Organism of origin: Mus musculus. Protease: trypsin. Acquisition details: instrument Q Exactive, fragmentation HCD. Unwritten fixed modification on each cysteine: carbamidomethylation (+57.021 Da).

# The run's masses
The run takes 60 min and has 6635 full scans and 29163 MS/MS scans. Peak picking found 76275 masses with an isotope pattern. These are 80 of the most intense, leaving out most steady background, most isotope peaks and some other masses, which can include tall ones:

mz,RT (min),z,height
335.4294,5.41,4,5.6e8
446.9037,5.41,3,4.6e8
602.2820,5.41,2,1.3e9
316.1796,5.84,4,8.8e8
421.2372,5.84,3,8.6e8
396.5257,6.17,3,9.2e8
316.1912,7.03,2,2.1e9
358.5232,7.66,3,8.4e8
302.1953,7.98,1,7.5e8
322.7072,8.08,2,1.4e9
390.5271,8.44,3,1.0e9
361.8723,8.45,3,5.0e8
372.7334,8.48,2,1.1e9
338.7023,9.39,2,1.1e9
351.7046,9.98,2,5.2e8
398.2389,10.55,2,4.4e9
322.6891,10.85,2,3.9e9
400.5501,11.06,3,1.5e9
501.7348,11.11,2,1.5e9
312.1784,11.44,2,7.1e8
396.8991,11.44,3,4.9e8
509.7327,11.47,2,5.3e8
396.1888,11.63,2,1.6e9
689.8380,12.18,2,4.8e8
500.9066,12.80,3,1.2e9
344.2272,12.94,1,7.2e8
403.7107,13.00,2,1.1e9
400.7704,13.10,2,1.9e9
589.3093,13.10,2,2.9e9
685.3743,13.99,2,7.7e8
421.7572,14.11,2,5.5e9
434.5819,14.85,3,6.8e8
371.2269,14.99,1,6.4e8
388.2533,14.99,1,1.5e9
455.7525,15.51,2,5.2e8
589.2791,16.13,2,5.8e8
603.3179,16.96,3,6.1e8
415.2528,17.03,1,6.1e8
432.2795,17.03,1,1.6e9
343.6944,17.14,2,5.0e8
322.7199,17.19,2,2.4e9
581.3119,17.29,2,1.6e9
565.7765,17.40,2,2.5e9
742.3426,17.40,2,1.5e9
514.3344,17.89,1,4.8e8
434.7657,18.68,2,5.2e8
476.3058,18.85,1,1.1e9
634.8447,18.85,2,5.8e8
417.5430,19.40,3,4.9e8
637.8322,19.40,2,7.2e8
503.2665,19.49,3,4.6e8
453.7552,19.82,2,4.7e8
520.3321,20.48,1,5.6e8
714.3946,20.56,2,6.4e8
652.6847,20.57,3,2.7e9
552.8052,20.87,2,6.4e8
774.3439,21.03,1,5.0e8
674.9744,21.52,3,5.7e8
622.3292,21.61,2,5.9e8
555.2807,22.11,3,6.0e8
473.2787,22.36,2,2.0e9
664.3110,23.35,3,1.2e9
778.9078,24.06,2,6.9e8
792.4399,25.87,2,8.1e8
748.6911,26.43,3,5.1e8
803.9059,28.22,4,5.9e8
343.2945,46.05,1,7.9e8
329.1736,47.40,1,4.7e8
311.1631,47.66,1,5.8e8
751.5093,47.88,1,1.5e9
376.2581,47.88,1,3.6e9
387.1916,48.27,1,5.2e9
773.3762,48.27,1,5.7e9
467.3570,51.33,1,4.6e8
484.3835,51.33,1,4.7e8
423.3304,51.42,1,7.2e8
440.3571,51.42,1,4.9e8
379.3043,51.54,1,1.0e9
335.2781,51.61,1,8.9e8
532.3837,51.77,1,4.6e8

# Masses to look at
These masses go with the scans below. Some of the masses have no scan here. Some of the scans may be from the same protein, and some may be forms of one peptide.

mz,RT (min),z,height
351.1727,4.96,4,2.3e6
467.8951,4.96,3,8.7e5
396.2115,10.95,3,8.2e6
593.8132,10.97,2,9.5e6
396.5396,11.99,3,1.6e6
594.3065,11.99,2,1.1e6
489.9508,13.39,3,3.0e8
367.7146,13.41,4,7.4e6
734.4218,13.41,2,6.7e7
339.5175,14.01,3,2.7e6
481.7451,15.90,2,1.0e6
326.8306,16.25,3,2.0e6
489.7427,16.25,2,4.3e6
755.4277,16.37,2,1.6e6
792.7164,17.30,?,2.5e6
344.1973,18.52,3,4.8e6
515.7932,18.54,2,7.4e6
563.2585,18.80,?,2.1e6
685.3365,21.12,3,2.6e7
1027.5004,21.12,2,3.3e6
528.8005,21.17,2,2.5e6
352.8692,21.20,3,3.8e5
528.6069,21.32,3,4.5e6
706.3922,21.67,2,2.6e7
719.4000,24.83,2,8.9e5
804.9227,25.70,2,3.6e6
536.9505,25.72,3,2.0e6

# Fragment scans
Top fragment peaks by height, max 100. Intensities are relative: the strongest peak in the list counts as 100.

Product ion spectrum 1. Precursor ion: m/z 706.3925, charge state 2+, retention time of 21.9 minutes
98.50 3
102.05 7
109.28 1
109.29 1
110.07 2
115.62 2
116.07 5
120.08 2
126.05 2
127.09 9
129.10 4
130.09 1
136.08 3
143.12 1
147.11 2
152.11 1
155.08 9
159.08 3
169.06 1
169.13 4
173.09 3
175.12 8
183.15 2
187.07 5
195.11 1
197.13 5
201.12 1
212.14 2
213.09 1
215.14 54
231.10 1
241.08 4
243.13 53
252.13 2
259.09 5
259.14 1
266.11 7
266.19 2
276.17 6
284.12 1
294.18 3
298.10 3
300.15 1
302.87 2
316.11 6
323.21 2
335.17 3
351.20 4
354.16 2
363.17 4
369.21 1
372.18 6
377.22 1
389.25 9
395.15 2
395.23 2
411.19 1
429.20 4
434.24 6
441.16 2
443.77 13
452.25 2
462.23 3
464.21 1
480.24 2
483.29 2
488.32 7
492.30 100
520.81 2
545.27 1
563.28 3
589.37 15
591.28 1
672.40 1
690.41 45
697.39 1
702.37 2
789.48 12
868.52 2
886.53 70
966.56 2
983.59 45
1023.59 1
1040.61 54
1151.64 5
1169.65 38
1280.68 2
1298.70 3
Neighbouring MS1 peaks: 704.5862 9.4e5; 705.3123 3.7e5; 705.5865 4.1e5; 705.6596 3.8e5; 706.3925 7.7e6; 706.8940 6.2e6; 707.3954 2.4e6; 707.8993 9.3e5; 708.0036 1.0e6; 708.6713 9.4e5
Best match: LEEGPPVTTVLTR 99%
Source protein: Pyruvate dehydrogenase E1 component subunit alpha, somatic form, mitochondrial (Pdha1, P35486)
What each peak is:
| m/z | ion |
|---|---|
| 175.12 | y1 +R |
| 276.17 | y2 +T |
| 389.25 | y3 +L |
| 488.32 | y4 +V |
| 589.37 | y5 +T |
| 690.41 | y6 +T |
| 789.48 | y7 +V |
| 886.53 | y8 +P |
| 443.77 | y8^2 |
| 983.59 | y9 +P |
| 492.30 | y9^2 |
| 1040.61 | y10 +G |
| 520.81 | y10^2 |
| 1169.65 | y11 +E |
| 1298.70 | y12 +E |
| 243.13 | b2 +LE |
| 372.18 | b3 +E |
| 429.20 | b4 +G |
| 259.14 | y2-NH3 |
| 672.40 | y6-H2O |
| 868.52 | y8-H2O |
| 966.56 | y9-NH3 |
| 483.29 | y9-H2O^2 |
| 1023.59 | y10-NH3 |
| 1151.64 | y11-H2O |
| 1280.68 | y12-H2O |
| 354.16 | b3-H2O |
| 411.19 | b4-H2O |
| 215.14 | a2 |
| 697.39 | precursor-H2O^2 |
| 127.09 | internal GP-CO |
| 155.08 | internal GP |
| 159.08 | internal EG-CO |
| 169.06 | internal EG-H2O |
| 169.13 | internal PV-CO |
| 187.07 | internal EG |
| 195.11 | internal PP |
| 197.13 | internal PV |
| 201.12 | internal VT |
| 231.10 | internal EE-CO |
| 241.08 | internal EE-H2O |
| 252.13 | internal GPP |
| 259.09 | internal EE |
| 266.11 | internal EGP-H2O |
| 284.12 | internal EGP |
| 294.18 | internal PPV |
| 298.10 | internal EEG-H2O |
| 316.11 | internal EEG |
| 351.20 | internal GPPV |
| 395.23 | internal PPVT |
| 102.05 | Imm-E |

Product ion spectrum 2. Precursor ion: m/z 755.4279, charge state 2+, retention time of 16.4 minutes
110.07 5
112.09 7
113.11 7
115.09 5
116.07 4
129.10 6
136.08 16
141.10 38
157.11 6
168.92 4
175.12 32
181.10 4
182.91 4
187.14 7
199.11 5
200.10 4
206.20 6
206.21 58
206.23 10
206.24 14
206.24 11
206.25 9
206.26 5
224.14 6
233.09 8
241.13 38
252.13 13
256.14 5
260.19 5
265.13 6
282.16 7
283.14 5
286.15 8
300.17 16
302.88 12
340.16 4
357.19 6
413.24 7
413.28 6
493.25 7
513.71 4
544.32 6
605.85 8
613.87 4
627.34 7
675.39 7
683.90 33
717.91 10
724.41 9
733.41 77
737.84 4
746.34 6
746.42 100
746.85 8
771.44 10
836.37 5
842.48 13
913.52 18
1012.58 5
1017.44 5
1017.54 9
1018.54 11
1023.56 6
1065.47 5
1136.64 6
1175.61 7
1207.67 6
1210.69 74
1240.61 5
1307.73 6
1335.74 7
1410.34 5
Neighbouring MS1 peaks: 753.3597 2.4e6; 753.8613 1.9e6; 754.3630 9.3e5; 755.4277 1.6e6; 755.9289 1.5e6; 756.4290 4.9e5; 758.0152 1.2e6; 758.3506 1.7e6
Best match: (ac)-TRPTVAAGAVGLAQR 70%
Source protein: Medium-chain specific acyl-CoA dehydrogenase, mitochondrial (Acadm, P45952), if the peptide is right
What each peak is:
| m/z | ion |
|---|---|
| 175.12 | y1 +R |
| 544.32 | y5 |
| 771.44 | y8 +GAV |
| 842.48 | y9 +A |
| 913.52 | y10 +A |
| 1012.58 | y11 +V |
| 1210.69 | y13 +PT |
| 605.85 | y13^2 |
| 683.90 | y14^2 +R |
| 300.17 | b2 +(ac)-TR |
| 1023.56 | b11 |
| 1136.64 | b12 +L |
| 1207.67 | b13 +A |
| 1335.74 | b14 +Q |
| 157.11 | y1-H2O |
| 286.15 | y2-NH3 |
| 357.19 | y3-NH3 |
| 675.39 | y14-NH3^2 |
| 282.16 | b2-H2O |
| 283.14 | b2-NH3 |
| 116.07 | a1 |
| 1307.73 | a14 |
| 746.42 | precursor-H2O^2 |
| 181.10 | internal PT-H2O |
| 199.11 | internal PT |
| 200.10 | internal AQ |
| 112.09 | Imm-R-NH3 |

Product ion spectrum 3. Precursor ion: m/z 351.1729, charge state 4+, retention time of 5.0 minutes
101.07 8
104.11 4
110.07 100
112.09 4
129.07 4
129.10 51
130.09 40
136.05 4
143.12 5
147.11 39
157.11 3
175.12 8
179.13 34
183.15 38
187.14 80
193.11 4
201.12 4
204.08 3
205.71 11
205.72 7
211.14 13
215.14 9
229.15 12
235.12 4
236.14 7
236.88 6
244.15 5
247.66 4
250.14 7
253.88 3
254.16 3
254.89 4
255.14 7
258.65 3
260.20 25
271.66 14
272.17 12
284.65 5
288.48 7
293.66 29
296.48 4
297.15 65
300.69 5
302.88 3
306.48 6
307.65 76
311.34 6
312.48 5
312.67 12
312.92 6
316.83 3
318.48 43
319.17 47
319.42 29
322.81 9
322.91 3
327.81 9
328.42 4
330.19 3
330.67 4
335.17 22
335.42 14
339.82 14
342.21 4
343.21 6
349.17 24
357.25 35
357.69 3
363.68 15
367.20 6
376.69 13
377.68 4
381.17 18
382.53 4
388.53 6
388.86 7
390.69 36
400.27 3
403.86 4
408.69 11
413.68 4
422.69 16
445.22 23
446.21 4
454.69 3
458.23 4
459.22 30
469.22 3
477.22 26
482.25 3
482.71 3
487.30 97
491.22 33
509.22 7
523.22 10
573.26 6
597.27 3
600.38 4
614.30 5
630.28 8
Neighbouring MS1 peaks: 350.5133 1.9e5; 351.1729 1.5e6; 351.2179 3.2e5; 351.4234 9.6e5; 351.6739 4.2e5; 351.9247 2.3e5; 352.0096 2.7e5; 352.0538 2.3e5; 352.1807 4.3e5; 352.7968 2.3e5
Best match: RRGEDM(ox)M(ox)HPLK 99%
Source protein: DnaJ homolog subfamily A member 2 (Dnaja2, Q9QYJ0)
What each peak is:
| m/z | ion |
|---|---|
| 147.11 | y1 +K |
| 260.20 | y2 +L |
| 357.25 | y3 +P |
| 179.13 | y3^2 |
| 247.66 | y4^2 +H |
| 157.11 | b2^2 +RR |
| 250.14 | b4^2 +GE |
| 614.30 | b5 +D |
| 307.65 | b5^2 |
| 381.17 | b6^2 +M(ox) |
| 454.69 | b7^2 +M(ox) |
| 523.22 | b8^2 +H |
| 129.10 | y1-H2O |
| 130.09 | y1-NH3 |
| 482.25 | b4-NH3 |
| 597.27 | b5-NH3 |
| 335.17 | precursor-CH4SO^4 |
| 110.07 | Imm-H |
| 112.09 | Imm-R-NH3 |
| 335.42 | precursor-CH4SO^4 M+1 |

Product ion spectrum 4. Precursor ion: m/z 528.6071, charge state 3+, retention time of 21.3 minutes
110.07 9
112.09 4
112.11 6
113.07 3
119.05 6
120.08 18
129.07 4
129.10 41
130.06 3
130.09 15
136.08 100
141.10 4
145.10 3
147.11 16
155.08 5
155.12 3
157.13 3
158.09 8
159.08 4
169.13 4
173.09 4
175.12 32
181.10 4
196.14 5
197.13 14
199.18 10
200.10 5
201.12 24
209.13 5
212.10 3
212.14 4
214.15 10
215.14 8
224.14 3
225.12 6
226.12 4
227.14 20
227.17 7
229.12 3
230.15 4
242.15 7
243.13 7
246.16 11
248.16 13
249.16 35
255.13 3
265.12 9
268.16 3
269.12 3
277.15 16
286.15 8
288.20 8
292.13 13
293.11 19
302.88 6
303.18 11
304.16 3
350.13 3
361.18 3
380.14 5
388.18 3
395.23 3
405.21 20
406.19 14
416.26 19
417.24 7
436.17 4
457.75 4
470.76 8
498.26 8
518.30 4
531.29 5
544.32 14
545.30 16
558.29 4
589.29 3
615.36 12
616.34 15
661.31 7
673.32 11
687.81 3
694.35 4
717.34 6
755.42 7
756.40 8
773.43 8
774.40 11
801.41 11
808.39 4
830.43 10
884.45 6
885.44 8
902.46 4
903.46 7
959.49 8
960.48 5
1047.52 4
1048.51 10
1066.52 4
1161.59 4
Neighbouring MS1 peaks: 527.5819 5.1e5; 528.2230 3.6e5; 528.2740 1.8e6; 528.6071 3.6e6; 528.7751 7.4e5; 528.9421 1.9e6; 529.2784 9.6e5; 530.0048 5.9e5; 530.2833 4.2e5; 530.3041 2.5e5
Best match: IYQIYEGTAQ(deam)IQR 80%; IYQIYEGTAQIQR at M+1 5%
Source protein: Medium-chain specific acyl-CoA dehydrogenase, mitochondrial (Acadm, P45952)
What each peak is (top candidate):
| m/z | ion |
|---|---|
| 175.12 | y1 +R |
| 303.18 | y2 +Q |
| 416.26 | y3 +I |
| 545.30 | y4 +Q(deam) |
| 616.34 | y5 +A |
| 774.40 | y7 +GT |
| 903.46 | y8 +E |
| 1066.52 | y9 +Y |
| 277.15 | b2 +IY |
| 405.21 | b3 +Q |
| 518.30 | b4 +I |
| 158.09 | y1-NH3 |
| 286.15 | y2-NH3 |
| 756.40 | y7-H2O |
| 885.44 | y8-H2O |
| 1048.51 | y9-H2O |
| 1161.59 | y10-H2O |
| 388.18 | b3-NH3 |
| 249.16 | a2 |
| 350.13 | internal YEG |
| 406.19 | internal IYE |
| 112.09 | Imm-R-NH3 |
| 136.08 | Imm-Y |

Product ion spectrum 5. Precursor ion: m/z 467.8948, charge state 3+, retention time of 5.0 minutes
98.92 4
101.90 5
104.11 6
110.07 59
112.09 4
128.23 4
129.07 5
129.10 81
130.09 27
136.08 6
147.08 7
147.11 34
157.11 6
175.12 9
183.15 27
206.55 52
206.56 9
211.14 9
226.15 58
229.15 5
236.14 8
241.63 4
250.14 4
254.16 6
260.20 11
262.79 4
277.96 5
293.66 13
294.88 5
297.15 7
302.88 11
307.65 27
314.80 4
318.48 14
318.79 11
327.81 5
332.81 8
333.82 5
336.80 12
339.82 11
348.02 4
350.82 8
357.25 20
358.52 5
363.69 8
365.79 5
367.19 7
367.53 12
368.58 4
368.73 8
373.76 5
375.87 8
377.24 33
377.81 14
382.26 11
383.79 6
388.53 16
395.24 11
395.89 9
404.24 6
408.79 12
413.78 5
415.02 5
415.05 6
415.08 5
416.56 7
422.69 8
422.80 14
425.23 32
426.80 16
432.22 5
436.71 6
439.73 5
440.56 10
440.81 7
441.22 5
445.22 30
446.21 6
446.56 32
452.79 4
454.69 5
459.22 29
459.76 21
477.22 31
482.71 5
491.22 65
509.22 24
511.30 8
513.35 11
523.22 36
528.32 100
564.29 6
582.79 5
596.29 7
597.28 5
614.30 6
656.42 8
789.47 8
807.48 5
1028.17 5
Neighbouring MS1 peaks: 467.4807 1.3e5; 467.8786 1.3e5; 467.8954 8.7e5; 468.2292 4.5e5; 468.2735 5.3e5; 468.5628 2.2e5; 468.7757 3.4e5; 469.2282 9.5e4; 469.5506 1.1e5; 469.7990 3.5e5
The same neutral mass as scan 3, at another charge and at about the same time. Recurring here: scan 3's b4^2, b5, b5^2, b7^2, b8^2, y1, y2 and y3.
Best match: RRGEDM(ox)M(ox)HPLK 99%
Source protein: DnaJ homolog subfamily A member 2 (Dnaja2, Q9QYJ0)
What each peak is:
| m/z | ion |
|---|---|
| 147.11 | y1 +K |
| 260.20 | y2 +L |
| 357.25 | y3 +P |
| 157.11 | b2^2 +RR |
| 250.14 | b4^2 +GE |
| 614.30 | b5 +D |
| 307.65 | b5^2 |
| 454.69 | b7^2 +M(ox)M(ox) |
| 523.22 | b8^2 +H |
| 129.10 | y1-H2O |
| 130.09 | y1-NH3 |
| 241.63 | b4-NH3^2 |
| 596.29 | b5-H2O |
| 597.28 | b5-NH3 |
| 446.56 | precursor-CH4SO^3 |
| 110.07 | Imm-H |
| 112.09 | Imm-R-NH3 |

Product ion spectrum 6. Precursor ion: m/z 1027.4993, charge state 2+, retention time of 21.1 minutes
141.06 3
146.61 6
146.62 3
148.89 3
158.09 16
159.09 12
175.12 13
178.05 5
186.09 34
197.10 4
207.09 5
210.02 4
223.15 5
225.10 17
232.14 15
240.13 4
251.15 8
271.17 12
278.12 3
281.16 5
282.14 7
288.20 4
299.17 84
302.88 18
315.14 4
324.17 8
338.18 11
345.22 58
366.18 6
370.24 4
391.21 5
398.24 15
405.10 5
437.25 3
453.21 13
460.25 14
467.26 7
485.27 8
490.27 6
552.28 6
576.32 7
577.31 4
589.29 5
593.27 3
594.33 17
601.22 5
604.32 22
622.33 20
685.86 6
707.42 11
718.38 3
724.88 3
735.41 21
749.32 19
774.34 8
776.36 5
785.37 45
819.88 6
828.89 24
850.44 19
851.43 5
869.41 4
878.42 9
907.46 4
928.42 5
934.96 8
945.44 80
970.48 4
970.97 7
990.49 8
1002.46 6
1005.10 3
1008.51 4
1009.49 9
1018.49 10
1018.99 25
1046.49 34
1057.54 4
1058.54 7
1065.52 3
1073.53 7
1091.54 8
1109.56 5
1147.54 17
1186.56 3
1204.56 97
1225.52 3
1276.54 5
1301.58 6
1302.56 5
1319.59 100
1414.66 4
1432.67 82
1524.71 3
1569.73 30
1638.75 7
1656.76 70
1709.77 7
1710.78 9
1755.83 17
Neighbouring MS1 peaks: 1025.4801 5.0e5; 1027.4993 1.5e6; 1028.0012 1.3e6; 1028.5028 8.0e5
Best match: NALVSHLDGTTPVCEDIGR 99%
Source protein: Cytochrome b-c1 complex subunit 1, mitochondrial (Uqcrc1, Q9CZ13)
What each peak is:
| m/z | ion |
|---|---|
| 175.12 | y1 +R |
| 232.14 | y2 +G |
| 345.22 | y3 +I |
| 460.25 | y4 +D |
| 589.29 | y5 +E |
| 749.32 | y6 +C |
| 945.44 | y8 +PV |
| 1046.49 | y9 +T |
| 1147.54 | y10 +T |
| 1204.56 | y11 +G |
| 1319.59 | y12 +D |
| 1432.67 | y13 +L |
| 1569.73 | y14 +H |
| 785.37 | y14^2 |
| 1656.76 | y15 +S |
| 828.89 | y15^2 |
| 1755.83 | y16 +V |
| 878.42 | y16^2 |
| 934.96 | y17^2 +L |
| 970.48 | y18^2 +A |
| 186.09 | b2 +NA |
| 299.17 | b3 +L |
| 398.24 | b4 +V |
| 485.27 | b5 +S |
| 622.33 | b6 +H |
| 735.41 | b7 +L |
| 850.44 | b8 +D |
| 907.46 | b9 +G |
| 1008.51 | b10 +T |
| 1109.56 | b11 +T |
| 1709.77 | b16 |
| 928.42 | y8-NH3 |
| 1186.56 | y11-H2O |
| 1301.58 | y12-H2O |
| 1302.56 | y12-NH3 |
| 1414.66 | y13-H2O |
| 776.36 | y14-H2O^2 |
| 1638.75 | y15-H2O |
| 819.88 | y15-H2O^2 |
| 869.41 | y16-H2O^2 |
| 281.16 | b3-H2O |
| 282.14 | b3-NH3 |
| 467.26 | b5-H2O |
| 604.32 | b6-H2O |
| 718.38 | b7-NH3 |
| 990.49 | b10-H2O |
| 1091.54 | b11-H2O |
| 158.09 | a2 |
| 271.17 | a3 |
| 370.24 | a4 |
| 594.33 | a6 |
| 707.42 | a7 |
| 1018.49 | precursor-H2O^2 |
| 1018.99 | precursor-NH3^2 |
| 197.10 | internal SH-CO |
| 207.09 | internal SH-H2O |
| 223.15 | internal HL-CO |
| 225.10 | internal SH |
| 251.15 | internal HL |
| 324.17 | internal VSH |
| 338.18 | internal SHL |
| 366.18 | internal HLD |
| 405.10 | internal CED |
| 437.25 | internal LVSH |
| 453.21 | internal SHLD |
| 601.22 | internal PVCED |
| 970.97 | y18^2 M+1 |
| 1710.78 | b16 M+1 |

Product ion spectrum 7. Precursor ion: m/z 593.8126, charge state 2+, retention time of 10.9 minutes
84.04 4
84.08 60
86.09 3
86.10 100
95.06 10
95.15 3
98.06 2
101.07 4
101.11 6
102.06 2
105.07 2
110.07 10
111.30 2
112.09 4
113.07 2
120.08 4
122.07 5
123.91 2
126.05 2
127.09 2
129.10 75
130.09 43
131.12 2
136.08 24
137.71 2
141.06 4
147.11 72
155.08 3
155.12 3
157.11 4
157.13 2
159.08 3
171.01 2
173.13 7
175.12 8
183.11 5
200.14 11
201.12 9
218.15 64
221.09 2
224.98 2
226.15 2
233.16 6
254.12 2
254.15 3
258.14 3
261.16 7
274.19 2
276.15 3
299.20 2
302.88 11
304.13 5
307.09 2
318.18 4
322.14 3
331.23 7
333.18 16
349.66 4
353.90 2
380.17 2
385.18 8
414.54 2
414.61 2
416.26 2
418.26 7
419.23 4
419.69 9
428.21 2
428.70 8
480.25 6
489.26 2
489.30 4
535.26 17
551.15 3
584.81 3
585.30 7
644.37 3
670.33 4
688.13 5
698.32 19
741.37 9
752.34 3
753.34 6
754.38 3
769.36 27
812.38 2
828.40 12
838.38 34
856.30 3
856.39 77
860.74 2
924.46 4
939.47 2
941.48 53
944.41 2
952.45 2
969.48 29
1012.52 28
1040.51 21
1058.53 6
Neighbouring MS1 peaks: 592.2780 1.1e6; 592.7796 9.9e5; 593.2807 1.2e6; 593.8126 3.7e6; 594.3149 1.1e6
Best match: RNTYYASIAK 99%
Source protein: Medium-chain specific acyl-CoA dehydrogenase, mitochondrial (Acadm, P45952)
What each peak is:
| m/z | ion |
|---|---|
| 147.11 | y1 +K |
| 218.15 | y2 +A |
| 331.23 | y3 +I |
| 418.26 | y4 +S |
| 489.30 | y5 +A |
| 535.26 | b4 |
| 698.32 | b5 +Y |
| 349.66 | b5^2 |
| 769.36 | b6 +A |
| 385.18 | b6^2 |
| 856.39 | b7 +S |
| 428.70 | b7^2 |
| 969.48 | b8 +I |
| 1040.51 | b9 +A |
| 129.10 | y1-H2O |
| 130.09 | y1-NH3 |
| 200.14 | y2-H2O |
| 201.12 | y2-NH3 |
| 254.12 | b2-NH3 |
| 752.34 | b6-NH3 |
| 838.38 | b7-H2O |
| 419.69 | b7-H2O^2 |
| 952.45 | b8-NH3 |
| 670.33 | a5 |
| 741.37 | a6 |
| 828.40 | a7 |
| 941.48 | a8 |
| 1012.52 | a9 |
| 584.81 | precursor-H2O^2 |
| 585.30 | precursor-NH3^2 |
| 141.06 | internal AS-H2O |
| 159.08 | internal AS |
| 304.13 | internal YAS-H2O |
| 322.14 | internal YAS |
| 84.08 | Imm-K-NH3 |
| 86.10 | Imm-L/I |
| 101.11 | Imm-K |
| 112.09 | Imm-R-NH3 |
| 136.08 | Imm-Y |

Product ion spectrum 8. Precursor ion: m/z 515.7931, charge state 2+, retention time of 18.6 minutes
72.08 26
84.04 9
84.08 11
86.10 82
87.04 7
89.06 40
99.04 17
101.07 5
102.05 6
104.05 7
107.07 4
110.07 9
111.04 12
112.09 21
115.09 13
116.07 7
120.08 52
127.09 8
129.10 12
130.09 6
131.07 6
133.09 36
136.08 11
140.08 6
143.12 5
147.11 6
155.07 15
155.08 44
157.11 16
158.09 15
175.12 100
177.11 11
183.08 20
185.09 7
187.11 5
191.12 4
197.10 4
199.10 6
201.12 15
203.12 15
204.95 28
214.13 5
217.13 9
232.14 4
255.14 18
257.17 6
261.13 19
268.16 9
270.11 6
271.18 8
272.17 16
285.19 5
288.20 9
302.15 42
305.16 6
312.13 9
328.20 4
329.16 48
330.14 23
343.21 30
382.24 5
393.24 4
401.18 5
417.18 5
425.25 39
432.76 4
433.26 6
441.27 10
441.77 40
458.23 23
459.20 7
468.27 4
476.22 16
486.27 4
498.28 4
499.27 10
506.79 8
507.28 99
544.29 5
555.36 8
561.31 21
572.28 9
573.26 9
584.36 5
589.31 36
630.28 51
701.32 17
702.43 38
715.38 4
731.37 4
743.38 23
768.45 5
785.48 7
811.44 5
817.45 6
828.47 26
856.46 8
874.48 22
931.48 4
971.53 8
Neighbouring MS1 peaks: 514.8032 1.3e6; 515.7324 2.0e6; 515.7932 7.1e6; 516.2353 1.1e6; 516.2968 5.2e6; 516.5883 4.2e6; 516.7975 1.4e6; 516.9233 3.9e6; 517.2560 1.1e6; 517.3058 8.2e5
Best match: RGDFIPGLR 99%
Source protein: Pyruvate dehydrogenase E1 component subunit alpha, somatic form, mitochondrial (Pdha1, P35486)
What each peak is:
| m/z | ion |
|---|---|
| 175.12 | y1 +R |
| 288.20 | y2 +L |
| 555.36 | y5 +IPG |
| 702.43 | y6 +F |
| 817.45 | y7 +D |
| 874.48 | y8 +G |
| 214.13 | b2 +RG |
| 329.16 | b3 +D |
| 476.22 | b4 +F |
| 589.31 | b5 +I |
| 743.38 | b7 +PG |
| 856.46 | b8 +L |
| 157.11 | y1-H2O |
| 158.09 | y1-NH3 |
| 271.18 | y2-NH3 |
| 328.20 | y3-NH3 |
| 425.25 | y4-NH3 |
| 343.21 | y6-NH3^2 |
| 197.10 | b2-NH3 |
| 312.13 | b3-NH3 |
| 459.20 | b4-NH3 |
| 572.28 | b5-NH3 |
| 561.31 | a5 |
| 715.38 | a7 |
| 828.47 | a8 |
| 506.79 | precursor-H2O^2 |
| 507.28 | precursor-NH3^2 |
| 127.09 | internal PG-CO |
| 155.08 | internal PG |
| 268.16 | internal IPG |
| 86.10 | Imm-L/I |
| 112.09 | Imm-R-NH3 |
| 120.08 | Imm-F |

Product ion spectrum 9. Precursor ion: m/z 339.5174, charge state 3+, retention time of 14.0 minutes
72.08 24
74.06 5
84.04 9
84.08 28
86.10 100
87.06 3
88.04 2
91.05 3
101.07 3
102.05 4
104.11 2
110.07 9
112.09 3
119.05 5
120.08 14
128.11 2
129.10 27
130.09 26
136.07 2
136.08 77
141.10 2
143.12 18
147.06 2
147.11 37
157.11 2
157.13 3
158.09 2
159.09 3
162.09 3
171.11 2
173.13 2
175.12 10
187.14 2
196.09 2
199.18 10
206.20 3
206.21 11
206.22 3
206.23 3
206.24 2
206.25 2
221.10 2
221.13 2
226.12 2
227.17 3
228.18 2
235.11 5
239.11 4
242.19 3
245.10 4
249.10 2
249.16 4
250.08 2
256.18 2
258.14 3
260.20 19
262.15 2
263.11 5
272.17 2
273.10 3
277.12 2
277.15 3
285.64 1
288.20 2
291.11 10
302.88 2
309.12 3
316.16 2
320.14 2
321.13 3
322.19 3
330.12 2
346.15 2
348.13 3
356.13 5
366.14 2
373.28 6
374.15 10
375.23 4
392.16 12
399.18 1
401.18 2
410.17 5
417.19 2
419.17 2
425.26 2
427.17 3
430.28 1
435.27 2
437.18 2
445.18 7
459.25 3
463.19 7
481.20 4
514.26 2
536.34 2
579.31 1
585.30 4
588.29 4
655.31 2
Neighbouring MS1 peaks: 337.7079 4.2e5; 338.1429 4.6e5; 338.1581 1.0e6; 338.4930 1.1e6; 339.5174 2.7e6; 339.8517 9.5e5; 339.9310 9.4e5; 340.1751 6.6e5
Best match: (ac)-EHTAYLIK 80%
Source protein: Cytochrome b-c1 complex subunit 1, mitochondrial (Uqcrc1, Q9CZ13), if the peptide is right
What each peak is:
| m/z | ion |
|---|---|
| 147.11 | y1 +K |
| 74.06 | y1^2 |
| 260.20 | y2 +I |
| 373.28 | y3 +L |
| 187.14 | y3^2 |
| 536.34 | y4 +Y |
| 309.12 | b2 +(ac)-EH |
| 410.17 | b3 +T |
| 481.20 | b4 +A |
| 129.10 | y1-H2O |
| 130.09 | y1-NH3 |
| 242.19 | y2-H2O |
| 291.11 | b2-H2O |
| 392.16 | b3-H2O |
| 463.19 | b4-H2O |
| 199.18 | internal LI-CO |
| 221.10 | internal HT-H2O |
| 227.17 | internal LI |
| 235.11 | internal AY |
| 239.11 | internal HT |
| 249.16 | internal YL-CO |
| 277.15 | internal YL |
| 84.04 | Imm-E-H2O |
| 84.08 | Imm-K-NH3 |
| 86.10 | Imm-L/I |
| 102.05 | Imm-E |
| 110.07 | Imm-H |
| 136.08 | Imm-Y |

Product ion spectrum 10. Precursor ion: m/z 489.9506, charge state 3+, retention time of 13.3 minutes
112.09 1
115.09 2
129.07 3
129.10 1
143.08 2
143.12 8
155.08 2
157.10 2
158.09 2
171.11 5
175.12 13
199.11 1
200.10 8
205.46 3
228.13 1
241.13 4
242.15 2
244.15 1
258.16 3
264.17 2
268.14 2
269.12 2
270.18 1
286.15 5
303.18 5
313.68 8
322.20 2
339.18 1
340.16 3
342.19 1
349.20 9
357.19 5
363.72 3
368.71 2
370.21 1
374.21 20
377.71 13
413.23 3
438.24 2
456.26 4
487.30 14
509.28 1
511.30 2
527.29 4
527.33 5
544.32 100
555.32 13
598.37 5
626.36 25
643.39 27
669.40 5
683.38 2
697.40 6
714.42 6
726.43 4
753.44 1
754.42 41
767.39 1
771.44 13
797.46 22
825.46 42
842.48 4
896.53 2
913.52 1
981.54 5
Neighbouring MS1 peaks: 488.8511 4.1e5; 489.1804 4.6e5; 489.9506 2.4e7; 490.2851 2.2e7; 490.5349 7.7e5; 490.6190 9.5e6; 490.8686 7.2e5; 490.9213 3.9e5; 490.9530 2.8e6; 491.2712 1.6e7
Best match: TRPTVAAGAVGLAQR 99%
Source protein: Medium-chain specific acyl-CoA dehydrogenase, mitochondrial (Acadm, P45952)
What each peak is:
| m/z | ion |
|---|---|
| 175.12 | y1 +R |
| 303.18 | y2 +Q |
| 374.21 | y3 +A |
| 487.30 | y4 +L |
| 244.15 | y4^2 |
| 544.32 | y5 +G |
| 643.39 | y6 +V |
| 322.20 | y6^2 |
| 714.42 | y7 +A |
| 771.44 | y8 +G |
| 842.48 | y9 +A |
| 913.52 | y10 +A |
| 258.16 | b2 +TR |
| 456.26 | b4 +PT |
| 555.32 | b5 +V |
| 626.36 | b6 +A |
| 313.68 | b6^2 |
| 697.40 | b7 +A |
| 349.20 | b7^2 |
| 754.42 | b8 +G |
| 377.71 | b8^2 |
| 825.46 | b9 +A |
| 413.23 | b9^2 |
| 981.54 | b11 +VG |
| 158.09 | y1-NH3 |
| 286.15 | y2-NH3 |
| 357.19 | y3-NH3 |
| 527.29 | y5-NH3 |
| 241.13 | b2-NH3 |
| 438.24 | b4-H2O |
| 368.71 | b8-H2O^2 |
| 527.33 | a5 |
| 598.37 | a6 |
| 669.40 | a7 |
| 726.43 | a8 |
| 797.46 | a9 |
| 115.09 | internal AA-CO |
| 129.07 | internal AG |
| 129.10 | internal VG-CO |
| 143.08 | internal AA |
| 143.12 | internal VA-CO |
| 157.10 | internal VG |
| 171.11 | internal VA |
| 199.11 | internal PT |
| 200.10 | internal AQ |
| 228.13 | internal GAV |
| 242.15 | internal VAA |
| 270.18 | internal VGL |
| 370.21 | internal GLAQ |
| 112.09 | Imm-R-NH3 |

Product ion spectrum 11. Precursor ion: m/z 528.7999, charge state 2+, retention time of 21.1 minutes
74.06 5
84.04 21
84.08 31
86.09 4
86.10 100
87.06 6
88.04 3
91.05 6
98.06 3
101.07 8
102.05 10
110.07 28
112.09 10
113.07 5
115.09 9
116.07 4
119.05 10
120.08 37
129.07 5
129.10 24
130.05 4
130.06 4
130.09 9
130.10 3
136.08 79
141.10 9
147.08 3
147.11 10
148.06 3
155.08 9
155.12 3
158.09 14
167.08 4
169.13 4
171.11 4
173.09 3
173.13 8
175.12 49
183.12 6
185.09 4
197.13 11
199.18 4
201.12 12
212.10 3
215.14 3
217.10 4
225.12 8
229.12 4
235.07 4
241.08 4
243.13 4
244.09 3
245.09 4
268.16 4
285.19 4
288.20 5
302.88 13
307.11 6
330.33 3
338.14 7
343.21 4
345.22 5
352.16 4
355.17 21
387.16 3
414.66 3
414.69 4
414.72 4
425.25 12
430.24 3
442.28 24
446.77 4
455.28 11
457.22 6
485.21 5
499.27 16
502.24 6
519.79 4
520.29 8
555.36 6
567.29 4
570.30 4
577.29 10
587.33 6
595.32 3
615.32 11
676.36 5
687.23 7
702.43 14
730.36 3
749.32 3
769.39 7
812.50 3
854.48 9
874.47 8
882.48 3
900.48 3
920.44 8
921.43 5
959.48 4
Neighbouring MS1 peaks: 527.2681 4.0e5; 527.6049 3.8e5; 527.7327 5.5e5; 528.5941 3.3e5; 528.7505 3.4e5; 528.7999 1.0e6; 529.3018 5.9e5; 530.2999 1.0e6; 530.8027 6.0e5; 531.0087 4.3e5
Compared with scan 8, this peptide measures about 26.01 Da heavier. Recurring here: that scan's y1, y2, y5, y6 and y8. Shifted by that mass: scan 8's b3 to 355.17, b4 to 502.24, b5 to 615.32, b7 to 769.39, b8 to 882.48.
Best match: (+26)-RGDFIPGLR 85%
Source protein: Pyruvate dehydrogenase E1 component subunit alpha, somatic form, mitochondrial (Pdha1, P35486)
What each peak is:
| m/z | ion |
|---|---|
| 175.12 | y1 +R |
| 288.20 | y2 +L |
| 345.22 | y3 +G |
| 442.28 | y4 +P |
| 555.36 | y5 +I |
| 702.43 | y6 +F |
| 874.47 | y8 +GD |
| 183.12 | b1 +(+26)-R |
| 355.17 | b3 +GD |
| 502.24 | b4 +F |
| 615.32 | b5 +I |
| 769.39 | b7 +PG |
| 882.48 | b8 +L |
| 158.09 | y1-NH3 |
| 425.25 | y4-NH3 |
| 343.21 | y6-NH3^2 |
| 338.14 | b3-NH3 |
| 485.21 | b4-NH3 |
| 587.33 | a5 |
| 854.48 | a8 |
| 519.79 | precursor-H2O^2 |
| 520.29 | precursor-NH3^2 |
| 268.16 | internal IPG |
| 86.10 | Imm-L/I |
| 88.04 | Imm-D |
| 112.09 | Imm-R-NH3 |
| 120.08 | Imm-F |

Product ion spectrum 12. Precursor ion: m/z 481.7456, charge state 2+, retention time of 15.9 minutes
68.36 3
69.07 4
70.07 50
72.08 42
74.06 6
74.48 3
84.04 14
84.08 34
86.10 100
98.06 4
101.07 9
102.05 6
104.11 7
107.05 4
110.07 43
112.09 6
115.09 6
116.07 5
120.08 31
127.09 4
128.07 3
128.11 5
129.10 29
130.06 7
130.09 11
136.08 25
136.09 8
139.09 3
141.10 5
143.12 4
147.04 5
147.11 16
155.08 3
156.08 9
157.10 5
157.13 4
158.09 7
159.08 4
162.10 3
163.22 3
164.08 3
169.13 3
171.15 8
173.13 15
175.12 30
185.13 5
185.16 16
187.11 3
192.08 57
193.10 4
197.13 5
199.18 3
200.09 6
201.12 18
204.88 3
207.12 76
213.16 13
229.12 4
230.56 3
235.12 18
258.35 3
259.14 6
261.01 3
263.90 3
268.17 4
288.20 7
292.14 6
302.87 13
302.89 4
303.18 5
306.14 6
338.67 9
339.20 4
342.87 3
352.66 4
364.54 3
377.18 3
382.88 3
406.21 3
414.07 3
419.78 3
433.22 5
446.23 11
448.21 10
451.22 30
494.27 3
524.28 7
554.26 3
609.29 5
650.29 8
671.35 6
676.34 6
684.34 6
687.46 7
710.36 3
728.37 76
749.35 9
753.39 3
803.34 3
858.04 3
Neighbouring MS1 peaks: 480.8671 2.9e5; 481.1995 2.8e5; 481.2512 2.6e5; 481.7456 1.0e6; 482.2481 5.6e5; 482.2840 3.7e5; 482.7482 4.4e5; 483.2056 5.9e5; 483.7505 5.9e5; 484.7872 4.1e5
Best match: (+26)-AHGFTFTR 80%
Source protein: Pyruvate dehydrogenase E1 component subunit alpha, somatic form, mitochondrial (Pdha1, P35486), if the peptide is right
What each peak is:
| m/z | ion |
|---|---|
| 175.12 | y1 +R |
| 524.28 | y4 +TFT |
| 671.35 | y5 +F |
| 728.37 | y6 +G |
| 433.22 | y7^2 +H |
| 98.06 | b1 +(+26)-A |
| 235.12 | b2 +H |
| 292.14 | b3 +G |
| 158.09 | y1-NH3 |
| 259.14 | y2-NH3 |
| 406.21 | y3-NH3 |
| 710.36 | y6-H2O |
| 70.07 | a1 |
| 207.12 | a2 |
| 306.14 | internal GFT |
| 74.06 | Imm-T |
| 110.07 | Imm-H |
| 112.09 | Imm-R-NH3 |
| 120.08 | Imm-F |

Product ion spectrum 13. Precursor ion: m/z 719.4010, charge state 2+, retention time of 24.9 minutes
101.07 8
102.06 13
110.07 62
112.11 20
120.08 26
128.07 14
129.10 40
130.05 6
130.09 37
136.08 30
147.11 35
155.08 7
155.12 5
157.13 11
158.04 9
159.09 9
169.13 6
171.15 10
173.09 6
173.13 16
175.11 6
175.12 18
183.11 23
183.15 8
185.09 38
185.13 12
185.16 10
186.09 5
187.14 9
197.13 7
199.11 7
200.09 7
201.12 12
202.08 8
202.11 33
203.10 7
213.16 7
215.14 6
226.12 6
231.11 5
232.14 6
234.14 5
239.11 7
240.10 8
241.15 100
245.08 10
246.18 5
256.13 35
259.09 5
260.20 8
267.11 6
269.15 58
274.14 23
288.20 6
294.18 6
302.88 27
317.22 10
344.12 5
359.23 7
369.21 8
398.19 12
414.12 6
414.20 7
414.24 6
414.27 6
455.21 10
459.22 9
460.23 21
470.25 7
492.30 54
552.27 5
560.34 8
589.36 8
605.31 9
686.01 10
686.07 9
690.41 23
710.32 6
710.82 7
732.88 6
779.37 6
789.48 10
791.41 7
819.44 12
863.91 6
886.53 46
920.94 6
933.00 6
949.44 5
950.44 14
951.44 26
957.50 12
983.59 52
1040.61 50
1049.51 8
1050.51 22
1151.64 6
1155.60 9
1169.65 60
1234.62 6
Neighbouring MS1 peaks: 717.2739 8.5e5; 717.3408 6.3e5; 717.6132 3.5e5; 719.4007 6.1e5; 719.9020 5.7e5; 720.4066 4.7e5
Compared with scan 1, this peptide measures about 26.02 Da heavier. Recurring here: scan 1's y5, y6, y7, y8, y9, y9^2, y10 and y11. Moved by the same mass: that scan's b2 to 269.15, b3 to 398.19, b4 to 455.21.
Best match: (+26)-LEEGPPVTTVLTR 75%
Source protein: Pyruvate dehydrogenase E1 component subunit alpha, somatic form, mitochondrial (Pdha1, P35486), if the peptide is right
What each peak is:
| m/z | ion |
|---|---|
| 175.12 | y1 +R |
| 589.36 | y5 |
| 690.41 | y6 +T |
| 789.48 | y7 +V |
| 886.53 | y8 +P |
| 983.59 | y9 +P |
| 492.30 | y9^2 |
| 1040.61 | y10 +G |
| 1169.65 | y11 +E |
| 269.15 | b2 +(+26)-LE |
| 398.19 | b3 +E |
| 455.21 | b4 +G |
| 552.27 | b5 +P |
| 1151.64 | y11-H2O |
| 112.11 | a1 |
| 241.15 | a2 |
| 294.18 | internal PPV |
| 102.06 | Imm-E |

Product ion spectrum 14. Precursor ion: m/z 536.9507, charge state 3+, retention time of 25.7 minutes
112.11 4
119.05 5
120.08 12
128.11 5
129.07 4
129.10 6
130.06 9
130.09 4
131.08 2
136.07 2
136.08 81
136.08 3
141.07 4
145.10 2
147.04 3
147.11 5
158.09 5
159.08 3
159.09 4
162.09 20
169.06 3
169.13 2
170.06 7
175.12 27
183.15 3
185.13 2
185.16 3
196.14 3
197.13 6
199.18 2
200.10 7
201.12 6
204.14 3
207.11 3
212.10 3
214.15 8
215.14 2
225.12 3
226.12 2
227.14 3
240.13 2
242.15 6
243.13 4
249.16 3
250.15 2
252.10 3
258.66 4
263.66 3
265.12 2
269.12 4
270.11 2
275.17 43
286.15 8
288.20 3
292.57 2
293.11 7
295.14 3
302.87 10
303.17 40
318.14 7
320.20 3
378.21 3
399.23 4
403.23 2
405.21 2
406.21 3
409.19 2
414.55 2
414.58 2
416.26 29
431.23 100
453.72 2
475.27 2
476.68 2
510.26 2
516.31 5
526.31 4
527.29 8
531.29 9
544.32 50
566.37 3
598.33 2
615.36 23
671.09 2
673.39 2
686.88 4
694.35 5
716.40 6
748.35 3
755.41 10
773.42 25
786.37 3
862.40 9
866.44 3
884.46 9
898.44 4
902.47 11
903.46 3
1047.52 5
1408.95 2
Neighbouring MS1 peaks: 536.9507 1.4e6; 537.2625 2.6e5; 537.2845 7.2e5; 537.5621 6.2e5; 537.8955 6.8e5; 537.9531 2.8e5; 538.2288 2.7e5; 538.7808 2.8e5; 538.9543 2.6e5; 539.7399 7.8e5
Best match: (+26)-IYQIYEGTAQIQR 90%
Source protein: Medium-chain specific acyl-CoA dehydrogenase, mitochondrial (Acadm, P45952)
What each peak is:
| m/z | ion |
|---|---|
| 175.12 | y1 +R |
| 416.26 | y3 +IQ |
| 615.36 | y5 +AQ |
| 716.40 | y6 +T |
| 773.42 | y7 +G |
| 902.47 | y8 +E |
| 303.17 | b2 +(+26)-IY |
| 431.23 | b3 +Q |
| 544.32 | b4 +I |
| 158.09 | y1-NH3 |
| 286.15 | y2-NH3 |
| 399.23 | y3-NH3 |
| 526.31 | y4-H2O |
| 598.33 | y5-NH3 |
| 755.41 | y7-H2O |
| 378.21 | y7-H2O^2 |
| 884.46 | y8-H2O |
| 1047.52 | b9-H2O |
| 112.11 | a1 |
| 275.17 | a2 |
| 403.23 | a3 |
| 516.31 | a4 |
| 131.08 | internal GT-CO |
| 141.07 | internal GT-H2O |
| 159.08 | internal GT |
| 200.10 | internal AQ |
| 214.15 | internal QI-CO |
| 242.15 | internal QI |
| 265.12 | internal YE-CO |
| 293.11 | internal YE |
| 405.21 | internal YQI |
| 136.08 | Imm-Y |

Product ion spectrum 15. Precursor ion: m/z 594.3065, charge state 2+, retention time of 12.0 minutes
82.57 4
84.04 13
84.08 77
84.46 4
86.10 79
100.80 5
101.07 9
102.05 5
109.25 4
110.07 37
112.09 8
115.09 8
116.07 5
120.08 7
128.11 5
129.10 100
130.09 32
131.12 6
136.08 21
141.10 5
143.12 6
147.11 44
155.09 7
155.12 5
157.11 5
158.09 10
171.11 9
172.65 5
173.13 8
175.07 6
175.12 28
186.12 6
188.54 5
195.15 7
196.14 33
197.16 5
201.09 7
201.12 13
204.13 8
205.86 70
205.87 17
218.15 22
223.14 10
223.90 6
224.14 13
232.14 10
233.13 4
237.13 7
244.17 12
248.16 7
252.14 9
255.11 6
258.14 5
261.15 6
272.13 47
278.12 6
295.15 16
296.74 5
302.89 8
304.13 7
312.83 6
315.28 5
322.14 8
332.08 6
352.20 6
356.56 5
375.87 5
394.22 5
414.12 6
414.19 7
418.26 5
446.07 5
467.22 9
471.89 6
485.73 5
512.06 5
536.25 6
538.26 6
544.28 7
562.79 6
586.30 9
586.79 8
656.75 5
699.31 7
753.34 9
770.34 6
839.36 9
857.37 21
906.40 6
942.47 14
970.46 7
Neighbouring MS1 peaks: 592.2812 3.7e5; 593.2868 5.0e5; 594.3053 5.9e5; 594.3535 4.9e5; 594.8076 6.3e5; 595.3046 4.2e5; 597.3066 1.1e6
Compared with scan 7, this peptide measures about 0.99 Da heavier. Recurring here: scan 7's y1, y2 and y4. Shifted by that mass: scan 7's b4 to 536.25, b5 to 699.31, b6 to 770.34, b7 to 857.37, b8 to 970.46.
Best match: RN(deam)TYYASIAK 90%
Source protein: Medium-chain specific acyl-CoA dehydrogenase, mitochondrial (Acadm, P45952)
What each peak is:
| m/z | ion |
|---|---|
| 147.11 | y1 +K |
| 218.15 | y2 +A |
| 418.26 | y4 +SI |
| 272.13 | b2 +RN(deam) |
| 536.25 | b4 +TY |
| 699.31 | b5 +Y |
| 770.34 | b6 +A |
| 857.37 | b7 +S |
| 970.46 | b8 +I |
| 129.10 | y1-H2O |
| 130.09 | y1-NH3 |
| 201.12 | y2-NH3 |
| 255.11 | b2-NH3 |
| 839.36 | b7-H2O |
| 942.47 | a8 |
| 304.13 | internal YAS-H2O |
| 322.14 | internal YAS |
| 84.08 | Imm-K-NH3 |
| 86.10 | Imm-L/I |
| 112.09 | Imm-R-NH3 |
| 136.08 | Imm-Y |

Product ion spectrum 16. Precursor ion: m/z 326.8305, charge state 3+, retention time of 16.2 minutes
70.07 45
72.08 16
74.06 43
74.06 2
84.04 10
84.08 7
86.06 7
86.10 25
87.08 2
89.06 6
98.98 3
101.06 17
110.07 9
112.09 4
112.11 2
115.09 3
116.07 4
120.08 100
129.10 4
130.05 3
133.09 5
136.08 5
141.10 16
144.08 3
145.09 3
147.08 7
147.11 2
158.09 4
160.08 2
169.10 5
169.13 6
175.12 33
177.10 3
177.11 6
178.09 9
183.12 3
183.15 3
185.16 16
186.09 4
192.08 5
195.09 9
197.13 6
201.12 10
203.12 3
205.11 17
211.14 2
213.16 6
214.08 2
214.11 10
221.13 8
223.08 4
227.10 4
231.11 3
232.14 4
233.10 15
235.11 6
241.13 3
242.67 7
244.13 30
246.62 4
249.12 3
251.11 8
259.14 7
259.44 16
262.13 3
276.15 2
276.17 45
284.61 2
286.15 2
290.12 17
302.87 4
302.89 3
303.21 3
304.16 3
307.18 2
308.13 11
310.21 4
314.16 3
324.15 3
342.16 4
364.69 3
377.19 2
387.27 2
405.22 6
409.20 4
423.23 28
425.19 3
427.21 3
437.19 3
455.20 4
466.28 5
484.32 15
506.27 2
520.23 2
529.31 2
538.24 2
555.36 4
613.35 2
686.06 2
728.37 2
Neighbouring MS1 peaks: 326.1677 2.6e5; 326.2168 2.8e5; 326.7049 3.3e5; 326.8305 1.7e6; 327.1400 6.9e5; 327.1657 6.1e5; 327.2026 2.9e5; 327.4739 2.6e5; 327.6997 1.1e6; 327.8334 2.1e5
Best match: (ac)-AHGFTFTR 90%
Source protein: Pyruvate dehydrogenase E1 component subunit alpha, somatic form, mitochondrial (Pdha1, P35486)
What each peak is:
| m/z | ion |
|---|---|
| 175.12 | y1 +R |
| 276.17 | y2 +T |
| 423.23 | y3 +F |
| 728.37 | y6 +GFT |
| 364.69 | y6^2 |
| 251.11 | b2 +(ac)-AH |
| 308.13 | b3 +G |
| 455.20 | b4 +F |
| 158.09 | y1-NH3 |
| 259.14 | y2-NH3 |
| 405.22 | y3-H2O |
| 203.12 | y3-H2O^2 |
| 506.27 | y4-H2O |
| 233.10 | b2-H2O |
| 290.12 | b3-H2O |
| 437.19 | b4-H2O |
| 538.24 | b5-H2O |
| 86.06 | a1 |
| 427.21 | a4 |
| 342.16 | internal HGF |
| 74.06 | Imm-T |
| 110.07 | Imm-H |
| 112.09 | Imm-R-NH3 |
| 120.08 | Imm-F |

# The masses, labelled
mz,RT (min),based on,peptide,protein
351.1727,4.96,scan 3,RRGEDM(ox)M(ox)HPLK,Dnaja2
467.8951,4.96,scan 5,RRGEDM(ox)M(ox)HPLK,Dnaja2
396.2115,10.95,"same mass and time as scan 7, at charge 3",RNTYYASIAK,Acadm
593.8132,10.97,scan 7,RNTYYASIAK,Acadm
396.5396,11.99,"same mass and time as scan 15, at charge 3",RN(deam)TYYASIAK,Acadm
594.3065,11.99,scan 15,RN(deam)TYYASIAK,Acadm
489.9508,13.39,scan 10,TRPTVAAGAVGLAQR,Acadm
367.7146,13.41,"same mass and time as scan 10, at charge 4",TRPTVAAGAVGLAQR,Acadm
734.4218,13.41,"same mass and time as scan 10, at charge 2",TRPTVAAGAVGLAQR,Acadm
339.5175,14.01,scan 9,(ac)-EHTAYLIK (uncertain),"Uqcrc1, if the peptide is right"
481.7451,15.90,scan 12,(+26)-AHGFTFTR (uncertain),"Pdha1, if the peptide is right"
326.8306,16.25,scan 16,(ac)-AHGFTFTR,Pdha1
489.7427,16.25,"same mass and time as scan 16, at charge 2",(ac)-AHGFTFTR,Pdha1
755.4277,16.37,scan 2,(ac)-TRPTVAAGAVGLAQR (uncertain),"Acadm, if the peptide is right"
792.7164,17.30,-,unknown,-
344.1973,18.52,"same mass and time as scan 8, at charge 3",RGDFIPGLR,Pdha1
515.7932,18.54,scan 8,RGDFIPGLR,Pdha1
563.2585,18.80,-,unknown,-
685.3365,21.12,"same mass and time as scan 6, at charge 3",NALVSHLDGTTPVCEDIGR,Uqcrc1
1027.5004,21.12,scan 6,NALVSHLDGTTPVCEDIGR,Uqcrc1
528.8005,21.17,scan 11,(+26)-RGDFIPGLR,Pdha1
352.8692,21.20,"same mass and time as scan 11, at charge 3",(+26)-RGDFIPGLR,Pdha1
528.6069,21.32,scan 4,IYQIYEGTAQ(deam)IQR (modification uncertain),Acadm
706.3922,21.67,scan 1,LEEGPPVTTVLTR,Pdha1
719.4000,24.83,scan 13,(+26)-LEEGPPVTTVLTR (uncertain),"Pdha1, if the peptide is right"
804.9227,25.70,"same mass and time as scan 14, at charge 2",(+26)-IYQIYEGTAQIQR,Acadm
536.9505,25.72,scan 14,(+26)-IYQIYEGTAQIQR,Acadm

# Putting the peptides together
- Scans 1, 8, 11 and 16: 3 peptides of Pyruvate dehydrogenase E1 component subunit alpha, somatic form, mitochondrial (Pdha1, P35486). These scans cover residues 46-58, 120-127 and 245-253 of its 390 residues. Scans 12 and 13 may belong here too.
- Scans 4, 7, 10, 14 and 15: 3 peptides of Medium-chain specific acyl-CoA dehydrogenase, mitochondrial (Acadm, P45952). These scans cover residues 280-294, 349-358 and 396-408 of its 421 residues. Scan 2 may belong here too.